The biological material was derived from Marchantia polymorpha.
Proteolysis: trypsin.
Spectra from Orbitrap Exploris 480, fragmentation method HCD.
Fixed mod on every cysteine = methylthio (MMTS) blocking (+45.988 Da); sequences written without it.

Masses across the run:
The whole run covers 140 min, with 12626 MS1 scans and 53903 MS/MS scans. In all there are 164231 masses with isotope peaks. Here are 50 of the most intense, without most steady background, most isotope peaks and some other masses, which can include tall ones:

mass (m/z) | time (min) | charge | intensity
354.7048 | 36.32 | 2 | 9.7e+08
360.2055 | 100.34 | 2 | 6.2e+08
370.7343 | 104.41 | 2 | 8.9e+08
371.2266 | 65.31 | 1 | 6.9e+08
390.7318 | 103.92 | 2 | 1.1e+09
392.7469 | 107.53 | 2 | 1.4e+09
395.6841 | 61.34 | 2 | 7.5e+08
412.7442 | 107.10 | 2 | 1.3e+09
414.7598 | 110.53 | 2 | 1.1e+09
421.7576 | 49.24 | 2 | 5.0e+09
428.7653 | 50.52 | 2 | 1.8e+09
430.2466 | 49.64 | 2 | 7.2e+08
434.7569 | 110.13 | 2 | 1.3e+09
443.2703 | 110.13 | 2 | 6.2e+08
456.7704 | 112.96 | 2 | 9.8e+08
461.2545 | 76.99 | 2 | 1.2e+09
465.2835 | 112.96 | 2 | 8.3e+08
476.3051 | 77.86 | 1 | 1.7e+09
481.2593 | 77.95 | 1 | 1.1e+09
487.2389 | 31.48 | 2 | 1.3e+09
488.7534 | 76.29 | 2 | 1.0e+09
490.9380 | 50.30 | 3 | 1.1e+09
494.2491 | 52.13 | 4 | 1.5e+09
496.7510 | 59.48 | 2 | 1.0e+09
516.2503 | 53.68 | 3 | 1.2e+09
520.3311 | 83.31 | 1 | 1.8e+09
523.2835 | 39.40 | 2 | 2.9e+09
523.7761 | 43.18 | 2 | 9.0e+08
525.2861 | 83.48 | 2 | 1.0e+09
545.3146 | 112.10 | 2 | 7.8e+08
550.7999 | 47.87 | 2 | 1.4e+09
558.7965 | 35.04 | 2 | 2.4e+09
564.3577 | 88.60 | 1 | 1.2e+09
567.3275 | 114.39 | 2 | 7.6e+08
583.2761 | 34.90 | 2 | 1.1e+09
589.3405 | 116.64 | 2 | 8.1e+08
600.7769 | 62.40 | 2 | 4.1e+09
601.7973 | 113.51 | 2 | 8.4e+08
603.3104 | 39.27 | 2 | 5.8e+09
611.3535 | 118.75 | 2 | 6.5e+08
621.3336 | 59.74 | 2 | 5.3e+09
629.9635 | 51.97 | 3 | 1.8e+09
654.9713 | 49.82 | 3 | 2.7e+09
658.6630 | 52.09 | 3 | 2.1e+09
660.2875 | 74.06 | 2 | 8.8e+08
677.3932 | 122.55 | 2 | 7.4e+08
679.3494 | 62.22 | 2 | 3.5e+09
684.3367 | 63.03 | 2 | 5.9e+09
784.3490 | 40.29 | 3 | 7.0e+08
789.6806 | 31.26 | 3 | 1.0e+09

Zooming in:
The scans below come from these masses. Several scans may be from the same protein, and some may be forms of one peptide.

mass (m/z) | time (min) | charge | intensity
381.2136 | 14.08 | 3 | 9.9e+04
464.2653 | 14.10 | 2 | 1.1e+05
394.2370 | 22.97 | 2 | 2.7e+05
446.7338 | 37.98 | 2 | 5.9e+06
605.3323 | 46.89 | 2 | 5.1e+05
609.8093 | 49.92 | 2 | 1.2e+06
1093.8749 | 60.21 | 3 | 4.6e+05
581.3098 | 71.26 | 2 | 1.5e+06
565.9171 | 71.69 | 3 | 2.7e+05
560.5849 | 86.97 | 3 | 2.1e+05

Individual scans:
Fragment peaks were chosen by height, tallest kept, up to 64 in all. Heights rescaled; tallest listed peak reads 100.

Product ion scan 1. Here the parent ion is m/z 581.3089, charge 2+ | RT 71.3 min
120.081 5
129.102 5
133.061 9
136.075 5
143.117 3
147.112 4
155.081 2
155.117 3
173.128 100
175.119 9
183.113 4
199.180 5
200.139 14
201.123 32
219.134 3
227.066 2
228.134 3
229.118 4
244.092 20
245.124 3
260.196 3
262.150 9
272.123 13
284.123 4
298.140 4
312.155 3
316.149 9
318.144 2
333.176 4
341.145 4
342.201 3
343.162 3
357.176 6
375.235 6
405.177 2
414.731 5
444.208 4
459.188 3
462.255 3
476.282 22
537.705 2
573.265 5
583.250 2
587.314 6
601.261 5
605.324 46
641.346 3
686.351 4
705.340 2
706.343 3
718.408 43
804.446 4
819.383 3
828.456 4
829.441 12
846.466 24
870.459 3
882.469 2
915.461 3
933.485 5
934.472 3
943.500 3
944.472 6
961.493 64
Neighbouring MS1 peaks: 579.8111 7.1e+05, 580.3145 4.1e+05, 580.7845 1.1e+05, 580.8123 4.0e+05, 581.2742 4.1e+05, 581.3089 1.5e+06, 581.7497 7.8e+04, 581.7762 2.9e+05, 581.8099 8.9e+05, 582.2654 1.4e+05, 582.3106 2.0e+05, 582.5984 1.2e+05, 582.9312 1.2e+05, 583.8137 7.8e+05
Ranking:
* SLDQLETLSR - 99%
From: Nuclear pore protein (AXG93_4360s1360, A0A176W2U5)
Interpreted peaks:
120.081 5 ?
129.102 5 ?
133.061 9 ?
136.075 5 ?
143.117 3 ?
147.112 4 ?
155.081 2 ?
155.117 3 ?
173.128 100 a2
175.119 9 y1
183.113 4 b2-H2O
199.180 5 ?
200.139 14 ?
201.123 32 b2
219.134 3 ?
227.066 2 ?
228.134 3 ?
229.118 4 int. LD
244.092 20 int. DQ
245.124 3 y2-NH3
260.196 3 ?
262.150 9 y2
272.123 13 ?
284.123 4 ?
298.140 4 b3-H2O
312.155 3 ?
316.149 9 b3
318.144 2 ?
333.176 4 ?
341.145 4 ?
342.201 3 ?
343.162 3 ?
357.176 6 int. LDQ
375.235 6 y3
405.177 2 ?
414.731 5 y7-H2O²⁺
444.208 4 b4
459.188 3 ?
462.255 3 ?
476.282 22 y4
537.705 2 ?
573.265 5 ?
583.250 2 ?
587.314 6 y5-H2O
601.261 5 ?
605.324 46 y5
641.346 3 ?
686.351 4 ?
705.340 2 ?
706.343 3 ?
718.408 43 y6
804.446 4 ?
819.383 3 ?
828.456 4 y7-H2O
829.441 12 y7-NH3
846.466 24 y7
870.459 3 ?
882.469 2 ?
915.461 3 ?
933.485 5 ?
934.472 3 ?
943.500 3 ?
944.472 6 y8-NH3
961.493 64 y8

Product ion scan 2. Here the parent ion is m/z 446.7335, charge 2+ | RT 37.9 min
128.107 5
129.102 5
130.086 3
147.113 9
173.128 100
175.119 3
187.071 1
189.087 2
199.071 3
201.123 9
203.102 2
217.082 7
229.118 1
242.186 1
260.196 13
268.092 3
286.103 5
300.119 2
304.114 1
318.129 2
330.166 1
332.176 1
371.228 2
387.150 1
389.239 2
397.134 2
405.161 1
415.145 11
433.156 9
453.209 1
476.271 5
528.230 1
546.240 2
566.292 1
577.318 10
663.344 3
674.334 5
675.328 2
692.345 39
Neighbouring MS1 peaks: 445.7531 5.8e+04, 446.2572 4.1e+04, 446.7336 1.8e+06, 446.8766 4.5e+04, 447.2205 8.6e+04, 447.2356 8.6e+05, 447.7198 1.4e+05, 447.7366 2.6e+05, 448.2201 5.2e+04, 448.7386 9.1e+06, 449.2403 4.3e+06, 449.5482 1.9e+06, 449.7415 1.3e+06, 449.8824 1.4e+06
Ranking:
* SIDTSEIK - 99%
From: Protein SDA1 (Mp_5g17670, A0AAF6BJF2)
Interpreted peaks:
128.107 5 ?
129.102 5 y1-H2O
130.086 3 y1-NH3
147.113 9 y1
173.128 100 a2
175.119 3 ?
187.071 1 ?
189.087 2 int. TS
199.071 3 int. DT-H2O
201.123 9 b2
203.102 2 ?
217.082 7 int. DT
229.118 1 int. ID
242.186 1 y2-H2O
260.196 13 y2
268.092 3 ?
286.103 5 int. DTS-H2O
300.119 2 int. TSE-H2O
304.114 1 int. DTS
318.129 2 int. TSE
330.166 1 int. IDT
332.176 1 ?
371.228 2 y3-H2O
387.150 1 ?
389.239 2 y3
397.134 2 ?
405.161 1 ?
415.145 11 ?
433.156 9 int. DTSE
453.209 1 ?
476.271 5 y4
528.230 1 ?
546.240 2 ?
566.292 1 ?
577.318 10 y5
663.344 3 ?
674.334 5 y6-H2O
675.328 2 ?
692.345 39 y6

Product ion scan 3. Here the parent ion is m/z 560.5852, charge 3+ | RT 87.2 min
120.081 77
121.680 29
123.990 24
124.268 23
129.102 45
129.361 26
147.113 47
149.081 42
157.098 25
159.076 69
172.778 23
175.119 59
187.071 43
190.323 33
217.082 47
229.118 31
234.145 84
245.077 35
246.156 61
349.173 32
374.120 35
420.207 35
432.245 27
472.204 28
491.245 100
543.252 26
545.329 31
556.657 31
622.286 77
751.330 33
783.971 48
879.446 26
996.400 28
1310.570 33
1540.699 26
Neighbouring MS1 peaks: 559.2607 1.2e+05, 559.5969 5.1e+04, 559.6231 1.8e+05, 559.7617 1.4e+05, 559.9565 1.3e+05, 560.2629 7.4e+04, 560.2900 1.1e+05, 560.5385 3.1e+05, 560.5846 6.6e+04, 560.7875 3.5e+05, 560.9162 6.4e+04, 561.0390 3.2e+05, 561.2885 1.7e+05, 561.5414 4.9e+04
Ranking:
* DALNSAIDEEMAADSK - 99%
From: Pyruvate dehydrogenase E1 component subunit beta (AXG93_2528s1540, A0A176WNQ3)
Interpreted peaks:
120.081 77 ?
121.680 29 ?
123.990 24 ?
124.268 23 ?
129.102 45 y1-H2O
129.361 26 ?
147.113 47 y1
149.081 42 ?
157.098 25 ?
159.076 69 a2
172.778 23 ?
175.119 59 ?
187.071 43 b2
190.323 33 ?
217.082 47 ?
229.118 31 ?
234.145 84 y2
245.077 35 ?
246.156 61 ?
349.173 32 y3
374.120 35 int. DEE
420.207 35 y4
432.245 27 ?
472.204 28 ?
491.245 100 y5
543.252 26 ?
545.329 31 ?
556.657 31 ?
622.286 77 y6
751.330 33 y7
783.971 48 ?
879.446 26 ?
996.400 28 ?
1310.570 33 ?
1540.699 26 ?

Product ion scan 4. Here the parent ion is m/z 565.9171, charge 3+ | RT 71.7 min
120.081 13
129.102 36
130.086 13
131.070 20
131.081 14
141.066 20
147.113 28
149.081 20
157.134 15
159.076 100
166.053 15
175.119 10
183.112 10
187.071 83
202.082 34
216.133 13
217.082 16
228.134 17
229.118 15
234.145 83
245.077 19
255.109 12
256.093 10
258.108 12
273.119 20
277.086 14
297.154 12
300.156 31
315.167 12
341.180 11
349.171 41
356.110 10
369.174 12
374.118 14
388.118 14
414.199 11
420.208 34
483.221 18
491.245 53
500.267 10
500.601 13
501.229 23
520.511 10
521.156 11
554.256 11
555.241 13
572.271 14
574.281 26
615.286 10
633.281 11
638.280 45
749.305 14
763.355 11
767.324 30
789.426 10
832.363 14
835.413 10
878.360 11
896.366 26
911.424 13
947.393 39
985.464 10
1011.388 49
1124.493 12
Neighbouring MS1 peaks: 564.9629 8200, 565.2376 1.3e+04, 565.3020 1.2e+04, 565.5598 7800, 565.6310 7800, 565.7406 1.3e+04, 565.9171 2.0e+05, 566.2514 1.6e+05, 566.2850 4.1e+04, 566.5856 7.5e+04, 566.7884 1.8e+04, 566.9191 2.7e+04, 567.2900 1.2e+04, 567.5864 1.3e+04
Relative to scan 3, this peptide measures about 16.00 Da heavier. Shared peaks include that scan's b2, y1, y2, y3, y4 and y5. Shifted by that mass: that scan's y6 to 638.280, y7 to 767.324.
Ranking:
* DALNSAIDEEM(+15.99)AADSK - 99%
From: Pyruvate dehydrogenase E1 component subunit beta (AXG93_2528s1540, A0A176WNQ3)
Interpreted peaks:
120.081 13 ?
129.102 36 y1-H2O
130.086 13 y1-NH3
131.070 20 ?
131.081 14 ?
141.066 20 ?
147.113 28 y1
149.081 20 ?
157.134 15 ?
159.076 100 a2
166.053 15 ?
175.119 10 ?
183.112 10 ?
187.071 83 b2
202.082 34 int. NS
216.133 13 y2-H2O
217.082 16 int. DE-CO
228.134 17 int. LN
229.118 15 int. ID
234.145 83 y2
245.077 19 int. DE
255.109 12 int. NSA-H2O
256.093 10 ?
258.108 12 int. AAD
273.119 20 int. NSA
277.086 14 int. EM(+15.99)
297.154 12 int. LNS-H2O
300.156 31 b3
315.167 12 int. LNS
341.180 11 ?
349.171 41 y3
356.110 10 int. DEE-H2O
369.174 12 ?
374.118 14 int. DEE
388.118 14 ?
414.199 11 b4
420.208 34 y4
483.221 18 b5-H2O
491.245 53 y5
500.267 10 ?
500.601 13 ?
501.229 23 b5
520.511 10 ?
521.156 11 int. DEEM(+15.99)
554.256 11 b6-H2O
555.241 13 b6-NH3
572.271 14 b6
574.281 26 y6-CH4SO
615.286 10 ?
633.281 11 ?
638.280 45 y6
749.305 14 ?
763.355 11 ?
767.324 30 y7
789.426 10 ?
832.363 14 y8-CH4SO
835.413 10 ?
878.360 11 y8-H2O
896.366 26 y8
911.424 13 ?
947.393 39 y9-CH4SO
985.464 10 ?
1011.388 49 y9
1124.493 12 ?

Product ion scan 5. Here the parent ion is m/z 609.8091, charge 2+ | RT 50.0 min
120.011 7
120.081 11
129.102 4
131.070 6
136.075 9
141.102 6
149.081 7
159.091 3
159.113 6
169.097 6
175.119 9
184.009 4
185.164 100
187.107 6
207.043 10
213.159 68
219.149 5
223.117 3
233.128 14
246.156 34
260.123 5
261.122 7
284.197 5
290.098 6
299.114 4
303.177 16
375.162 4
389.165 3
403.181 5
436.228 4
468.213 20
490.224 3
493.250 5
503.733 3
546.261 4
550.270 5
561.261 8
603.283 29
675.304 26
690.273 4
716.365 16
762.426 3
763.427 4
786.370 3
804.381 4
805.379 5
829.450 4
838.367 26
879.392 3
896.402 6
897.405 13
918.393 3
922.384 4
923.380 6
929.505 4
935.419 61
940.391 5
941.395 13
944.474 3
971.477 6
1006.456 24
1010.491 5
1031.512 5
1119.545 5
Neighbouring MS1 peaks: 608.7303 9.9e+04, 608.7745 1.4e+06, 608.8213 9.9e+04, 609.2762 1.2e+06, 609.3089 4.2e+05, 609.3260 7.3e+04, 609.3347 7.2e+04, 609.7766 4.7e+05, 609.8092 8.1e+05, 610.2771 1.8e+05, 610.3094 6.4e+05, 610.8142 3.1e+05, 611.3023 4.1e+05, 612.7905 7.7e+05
Ranking:
* VLAPYNAEDAR - 99%
From: Pyruvate dehydrogenase E1 component subunit beta (AXG93_2528s1540, A0A176WNQ3)
Interpreted peaks:
120.011 7 ?
120.081 11 ?
129.102 4 ?
131.070 6 ?
136.075 9 Y immonium
141.102 6 int. AP-CO
149.081 7 ?
159.091 3 ?
159.113 6 ?
169.097 6 int. AP
175.119 9 y1
184.009 4 ?
185.164 100 a2
187.107 6 ?
207.043 10 ?
213.159 68 b2
219.149 5 ?
223.117 3 ?
233.128 14 int. PY-CO
246.156 34 y2
260.123 5 ?
261.122 7 int. PY
284.197 5 b3
290.098 6 ?
299.114 4 ?
303.177 16 ?
375.162 4 int. PYN
389.165 3 ?
403.181 5 ?
436.228 4 ?
468.213 20 y8²⁺
490.224 3 y4
493.250 5 ?
503.733 3 y9²⁺
546.261 4 ?
550.270 5 ?
561.261 8 y5
603.283 29 ?
675.304 26 y6
690.273 4 int. PYNAED
716.365 16 ?
762.426 3 ?
763.427 4 ?
786.370 3 ?
804.381 4 ?
805.379 5 ?
829.450 4 ?
838.367 26 y7
879.392 3 ?
896.402 6 ?
897.405 13 ?
918.393 3 y8-NH3
922.384 4 ?
923.380 6 ?
929.505 4 ?
935.419 61 y8
940.391 5 ?
941.395 13 ?
944.474 3 ?
971.477 6 ?
1006.456 24 y9
1010.491 5 ?
1031.512 5 ?
1119.545 5 y10

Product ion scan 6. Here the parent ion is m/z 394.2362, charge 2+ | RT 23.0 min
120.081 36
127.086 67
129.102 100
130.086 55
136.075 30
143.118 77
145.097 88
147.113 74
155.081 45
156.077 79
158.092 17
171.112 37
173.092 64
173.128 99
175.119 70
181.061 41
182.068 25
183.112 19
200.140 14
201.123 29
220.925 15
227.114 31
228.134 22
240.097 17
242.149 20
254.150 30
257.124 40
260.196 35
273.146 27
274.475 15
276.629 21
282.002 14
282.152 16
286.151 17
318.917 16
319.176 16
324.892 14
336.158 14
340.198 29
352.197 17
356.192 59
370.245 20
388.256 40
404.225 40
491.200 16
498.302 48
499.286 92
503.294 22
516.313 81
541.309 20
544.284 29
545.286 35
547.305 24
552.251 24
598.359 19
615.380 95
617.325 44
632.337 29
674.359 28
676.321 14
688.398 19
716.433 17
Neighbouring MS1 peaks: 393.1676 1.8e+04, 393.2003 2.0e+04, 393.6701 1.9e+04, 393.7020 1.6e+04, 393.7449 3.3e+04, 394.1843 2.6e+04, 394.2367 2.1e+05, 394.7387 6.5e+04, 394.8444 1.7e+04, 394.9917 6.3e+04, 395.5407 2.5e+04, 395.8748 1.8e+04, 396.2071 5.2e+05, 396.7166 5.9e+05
Ranking:
* ATVQQLK - 95%
From: U1 small nuclear ribonucleoprotein 70 kDa (AXG93_4773s1500, A0A176WLQ9)
Interpreted peaks:
120.081 36 ?
127.086 67 ?
129.102 100 y1-H2O
130.086 55 y1-NH3
136.075 30 ?
143.118 77 ?
145.097 88 a2
147.113 74 y1
155.081 45 b2-H2O
156.077 79 ?
158.092 17 ?
171.112 37 ?
173.092 64 b2
173.128 99 ?
175.119 70 ?
181.061 41 ?
182.068 25 ?
183.112 19 ?
200.140 14 ?
201.123 29 ?
220.925 15 ?
227.114 31 ?
228.134 22 ?
240.097 17 ?
242.149 20 ?
254.150 30 b3-H2O
257.124 40 ?
260.196 35 y2
273.146 27 ?
274.475 15 ?
276.629 21 ?
282.002 14 ?
282.152 16 ?
286.151 17 ?
318.917 16 ?
319.176 16 ?
324.892 14 ?
336.158 14 ?
340.198 29 ?
352.197 17 ?
356.192 59 int. VQQ
370.245 20 y3-H2O
388.256 40 y3
404.225 40 ?
491.200 16 ?
498.302 48 y4-H2O
499.286 92 y4-NH3
503.294 22 ?
516.313 81 y4
541.309 20 ?
544.284 29 ?
545.286 35 ?
547.305 24 ?
552.251 24 ?
598.359 19 y5-NH3
615.380 95 y5
617.325 44 ?
632.337 29 ?
674.359 28 ?
676.321 14 ?
688.398 19 ?
716.433 17 y6

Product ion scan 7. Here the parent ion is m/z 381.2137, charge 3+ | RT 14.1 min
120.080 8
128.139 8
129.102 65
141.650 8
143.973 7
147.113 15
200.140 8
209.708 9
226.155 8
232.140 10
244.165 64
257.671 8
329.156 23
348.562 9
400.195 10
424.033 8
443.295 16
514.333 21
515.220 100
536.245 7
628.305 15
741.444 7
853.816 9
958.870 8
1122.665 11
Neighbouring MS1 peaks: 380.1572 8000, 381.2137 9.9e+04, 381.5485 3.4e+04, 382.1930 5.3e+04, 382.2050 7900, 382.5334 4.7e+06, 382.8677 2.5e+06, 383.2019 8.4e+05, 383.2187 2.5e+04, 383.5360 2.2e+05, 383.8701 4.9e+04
Ranking:
* GRN(+0.98)ADLAAKPK - 98%
From: Protein SDA1 (Mp_5g17670, A0AAF6BJF2)
Interpreted peaks:
120.080 8 ?
128.139 8 ?
129.102 65 y1-H2O
141.650 8 ?
143.973 7 ?
147.113 15 y1
200.140 8 int. AK
209.708 9 ?
226.155 8 y2-H2O
232.140 10 ?
244.165 64 y2
257.671 8 y5²⁺
329.156 23 b3
348.562 9 ?
400.195 10 b4
424.033 8 ?
443.295 16 y4
514.333 21 y5
515.220 100 b5
536.245 7 ?
628.305 15 b6
741.444 7 ?
853.816 9 ?
958.870 8 ?
1122.665 11 ?

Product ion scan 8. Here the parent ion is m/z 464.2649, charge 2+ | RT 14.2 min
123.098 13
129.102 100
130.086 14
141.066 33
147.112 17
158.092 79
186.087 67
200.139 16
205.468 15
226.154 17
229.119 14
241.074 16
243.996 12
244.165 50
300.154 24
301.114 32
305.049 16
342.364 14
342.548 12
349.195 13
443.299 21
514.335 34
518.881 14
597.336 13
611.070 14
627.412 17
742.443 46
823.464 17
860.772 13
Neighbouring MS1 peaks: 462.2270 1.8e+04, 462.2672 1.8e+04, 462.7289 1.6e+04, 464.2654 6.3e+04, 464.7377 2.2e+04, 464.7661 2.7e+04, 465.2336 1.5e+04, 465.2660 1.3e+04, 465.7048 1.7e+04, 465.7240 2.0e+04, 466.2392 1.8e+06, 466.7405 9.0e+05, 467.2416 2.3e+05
Relative to scan 7, this peptide measures about 214.10 Da lighter. Recurring here: that scan's y1, y2, y4 and y5. Moved by the same mass: scan 7's b4 to 186.087 (b2 here), b5 to 301.114 (b3 here).
Ranking:
* NADLAAKPK - 99%
From: Protein SDA1 (Mp_5g17670, A0AAF6BJF2)
Interpreted peaks:
123.098 13 ?
129.102 100 y1-H2O
130.086 14 y1-NH3
141.066 33 ?
147.112 17 y1
158.092 79 a2
186.087 67 b2
200.139 16 int. AK
205.468 15 ?
226.154 17 y2-H2O
229.119 14 int. DL
241.074 16 ?
243.996 12 ?
244.165 50 y2
300.154 24 int. ADL
301.114 32 b3
305.049 16 ?
342.364 14 ?
342.548 12 ?
349.195 13 ?
443.299 21 y4
514.335 34 y5
518.881 14 ?
597.336 13 ?
611.070 14 ?
627.412 17 y6
742.443 46 y7
823.464 17 ?
860.772 13 ?

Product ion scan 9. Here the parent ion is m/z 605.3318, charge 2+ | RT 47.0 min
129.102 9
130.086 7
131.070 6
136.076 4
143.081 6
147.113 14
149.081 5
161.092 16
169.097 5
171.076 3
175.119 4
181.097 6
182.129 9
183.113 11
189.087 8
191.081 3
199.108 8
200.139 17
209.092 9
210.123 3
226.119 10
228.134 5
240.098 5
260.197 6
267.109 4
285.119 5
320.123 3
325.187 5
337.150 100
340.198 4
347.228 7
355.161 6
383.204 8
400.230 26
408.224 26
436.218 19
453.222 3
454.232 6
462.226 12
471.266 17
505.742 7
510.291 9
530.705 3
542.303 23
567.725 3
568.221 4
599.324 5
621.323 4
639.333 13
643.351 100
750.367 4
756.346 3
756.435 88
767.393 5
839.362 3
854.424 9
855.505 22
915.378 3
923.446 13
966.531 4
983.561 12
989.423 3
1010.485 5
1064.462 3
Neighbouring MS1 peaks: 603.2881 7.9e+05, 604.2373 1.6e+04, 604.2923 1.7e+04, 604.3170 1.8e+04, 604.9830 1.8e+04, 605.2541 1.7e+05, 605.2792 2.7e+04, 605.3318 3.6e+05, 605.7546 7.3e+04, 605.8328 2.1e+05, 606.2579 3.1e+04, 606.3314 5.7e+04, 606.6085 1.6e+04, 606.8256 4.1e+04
Ranking:
* EPQVITAAPAGR - 99%
From: U1 small nuclear ribonucleoprotein 70 kDa (AXG93_4773s1500, A0A176WLQ9)
Interpreted peaks:
129.102 9 ?
130.086 7 ?
131.070 6 ?
136.076 4 ?
143.081 6 int. AA
147.113 14 ?
149.081 5 ?
161.092 16 ?
169.097 5 int. AP
171.076 3 ?
175.119 4 y1
181.097 6 ?
182.129 9 ?
183.113 11 ?
189.087 8 ?
191.081 3 ?
199.108 8 a2
200.139 17 int. QV-CO
209.092 9 b2-H2O
210.123 3 ?
226.119 10 int. PQ
228.134 5 int. QV
240.098 5 ?
260.197 6 ?
267.109 4 ?
285.119 5 ?
320.123 3 ?
325.187 5 int. PQV
337.150 100 b3-H2O
340.198 4 ?
347.228 7 ?
355.161 6 b3
383.204 8 y4-NH3
400.230 26 y4
408.224 26 ?
436.218 19 b4-H2O
453.222 3 ?
454.232 6 b4
462.226 12 ?
471.266 17 y5
505.742 7 ?
510.291 9 ?
530.705 3 ?
542.303 23 y6
567.725 3 ?
568.221 4 ?
599.324 5 ?
621.323 4 ?
639.333 13 ?
643.351 100 y7
750.367 4 ?
756.346 3 ?
756.435 88 y8
767.393 5 ?
839.362 3 ?
854.424 9 ?
855.505 22 y9
915.378 3 ?
923.446 13 ?
966.531 4 y10-NH3
983.561 12 y10
989.423 3 ?
1010.485 5 ?
1064.462 3 ?

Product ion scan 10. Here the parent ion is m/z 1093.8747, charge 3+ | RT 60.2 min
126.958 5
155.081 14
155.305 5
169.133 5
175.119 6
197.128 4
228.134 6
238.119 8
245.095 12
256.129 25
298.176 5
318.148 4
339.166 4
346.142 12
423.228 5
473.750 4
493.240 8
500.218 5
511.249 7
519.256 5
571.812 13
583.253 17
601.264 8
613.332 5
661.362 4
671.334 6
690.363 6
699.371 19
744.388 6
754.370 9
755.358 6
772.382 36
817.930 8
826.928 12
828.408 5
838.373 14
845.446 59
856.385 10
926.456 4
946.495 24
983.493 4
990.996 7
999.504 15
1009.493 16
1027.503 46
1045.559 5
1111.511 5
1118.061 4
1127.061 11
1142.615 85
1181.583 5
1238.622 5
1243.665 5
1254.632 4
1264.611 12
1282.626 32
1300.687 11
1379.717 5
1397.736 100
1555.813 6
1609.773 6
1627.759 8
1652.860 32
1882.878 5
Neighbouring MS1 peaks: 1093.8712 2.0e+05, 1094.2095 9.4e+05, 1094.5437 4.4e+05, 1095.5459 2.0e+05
Ranking:
* KVEGQETPGTPGTPM(+15.99)TPGTPGTPVTPSTGQSLR - 99%
From: Protein SDA1 (Mp_5g17670, A0AAF6BJF2)
Interpreted peaks:
126.958 5 ?
155.081 14 int. PG
155.305 5 ?
169.133 5 int. PV-CO
175.119 6 y1
197.128 4 int. PV
228.134 6 ?
238.119 8 int. TPG-H2O
245.095 12 int. PM(+15.99)
256.129 25 int. TPG
298.176 5 int. TPV
318.148 4 ?
339.166 4 ?
346.142 12 int. TPM(+15.99)
423.228 5 y8²⁺
473.750 4 y9²⁺
493.240 8 ?
500.218 5 int. PGTPM(+15.99)
511.249 7 int. PGTPGT
519.256 5 ?
571.812 13 y11²⁺
583.253 17 ?
601.264 8 int. PGTPM(+15.99)T
613.332 5 y12-H2O²⁺
661.362 4 y6
671.334 6 b6
690.363 6 y14-H2O²⁺
699.371 19 y14²⁺
744.388 6 a7
754.370 9 b7-H2O
755.358 6 b7-NH3
772.382 36 b7
817.930 8 y17-H2O²⁺
826.928 12 y17²⁺
828.408 5 ?
838.373 14 ?
845.446 59 y8
856.385 10 ?
926.456 4 b9
946.495 24 y9
983.493 4 ?
990.996 7 ?
999.504 15 y20²⁺
1009.493 16 b10-H2O
1027.503 46 b10
1045.559 5 y10
1111.511 5 ?
1118.061 4 y23-H2O²⁺
1127.061 11 y23²⁺
1142.615 85 y11
1181.583 5 b12
1238.622 5 ?
1243.665 5 y12
1254.632 4 y26²⁺
1264.611 12 b13-H2O
1282.626 32 b13
1300.687 11 y13
1379.717 5 y14-H2O
1397.736 100 y14
1555.813 6 y16
1609.773 6 ?
1627.759 8 b16
1652.860 32 y17
1882.878 5 b19

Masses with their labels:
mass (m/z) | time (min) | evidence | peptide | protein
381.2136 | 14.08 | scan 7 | GRN(+0.98)ADLAAKPK | Protein SDA1 (A0AAF6BJF2)
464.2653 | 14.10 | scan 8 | NADLAAKPK | Protein SDA1 (A0AAF6BJF2)
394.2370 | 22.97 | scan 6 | ATVQQLK | U1 small nuclear ribonucleoprotein 70 kDa (A0A176WLQ9)
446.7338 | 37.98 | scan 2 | SIDTSEIK | Protein SDA1 (A0AAF6BJF2)
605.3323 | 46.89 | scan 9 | EPQVITAAPAGR | U1 small nuclear ribonucleoprotein 70 kDa (A0A176WLQ9)
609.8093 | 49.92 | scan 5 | VLAPYNAEDAR | Pyruvate dehydrogenase E1 component subunit beta (A0A176WNQ3)
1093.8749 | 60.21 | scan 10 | KVEGQETPGTPGTPM(+15.99)TPGTPGTPVTPSTGQSLR | Protein SDA1 (A0AAF6BJF2)
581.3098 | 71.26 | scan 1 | SLDQLETLSR | Nuclear pore protein (A0A176W2U5)
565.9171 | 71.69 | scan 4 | DALNSAIDEEM(+15.99)AADSK | Pyruvate dehydrogenase E1 component subunit beta (A0A176WNQ3)
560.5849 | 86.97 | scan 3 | DALNSAIDEEMAADSK | Pyruvate dehydrogenase E1 component subunit beta (A0A176WNQ3)

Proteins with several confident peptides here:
- Scans 2, 7, 8 and 10: 4 peptides of Protein SDA1 (Mp_5g17670, A0AAF6BJF2). These scans cover residues 483-493, 596-628 and 638-645 of its 795 residues.
- Scans 3, 4 and 5: 2 peptides of Pyruvate dehydrogenase E1 component subunit beta (AXG93_2528s1540, A0A176WNQ3). These scans cover residues 73-88 and 210-220 of its 402 residues.
- Scans 6 and 9: 2 peptides of U1 small nuclear ribonucleoprotein 70 kDa (AXG93_4773s1500, A0A176WLQ9). These scans cover residues 26-32 and 283-294 of its 519 residues.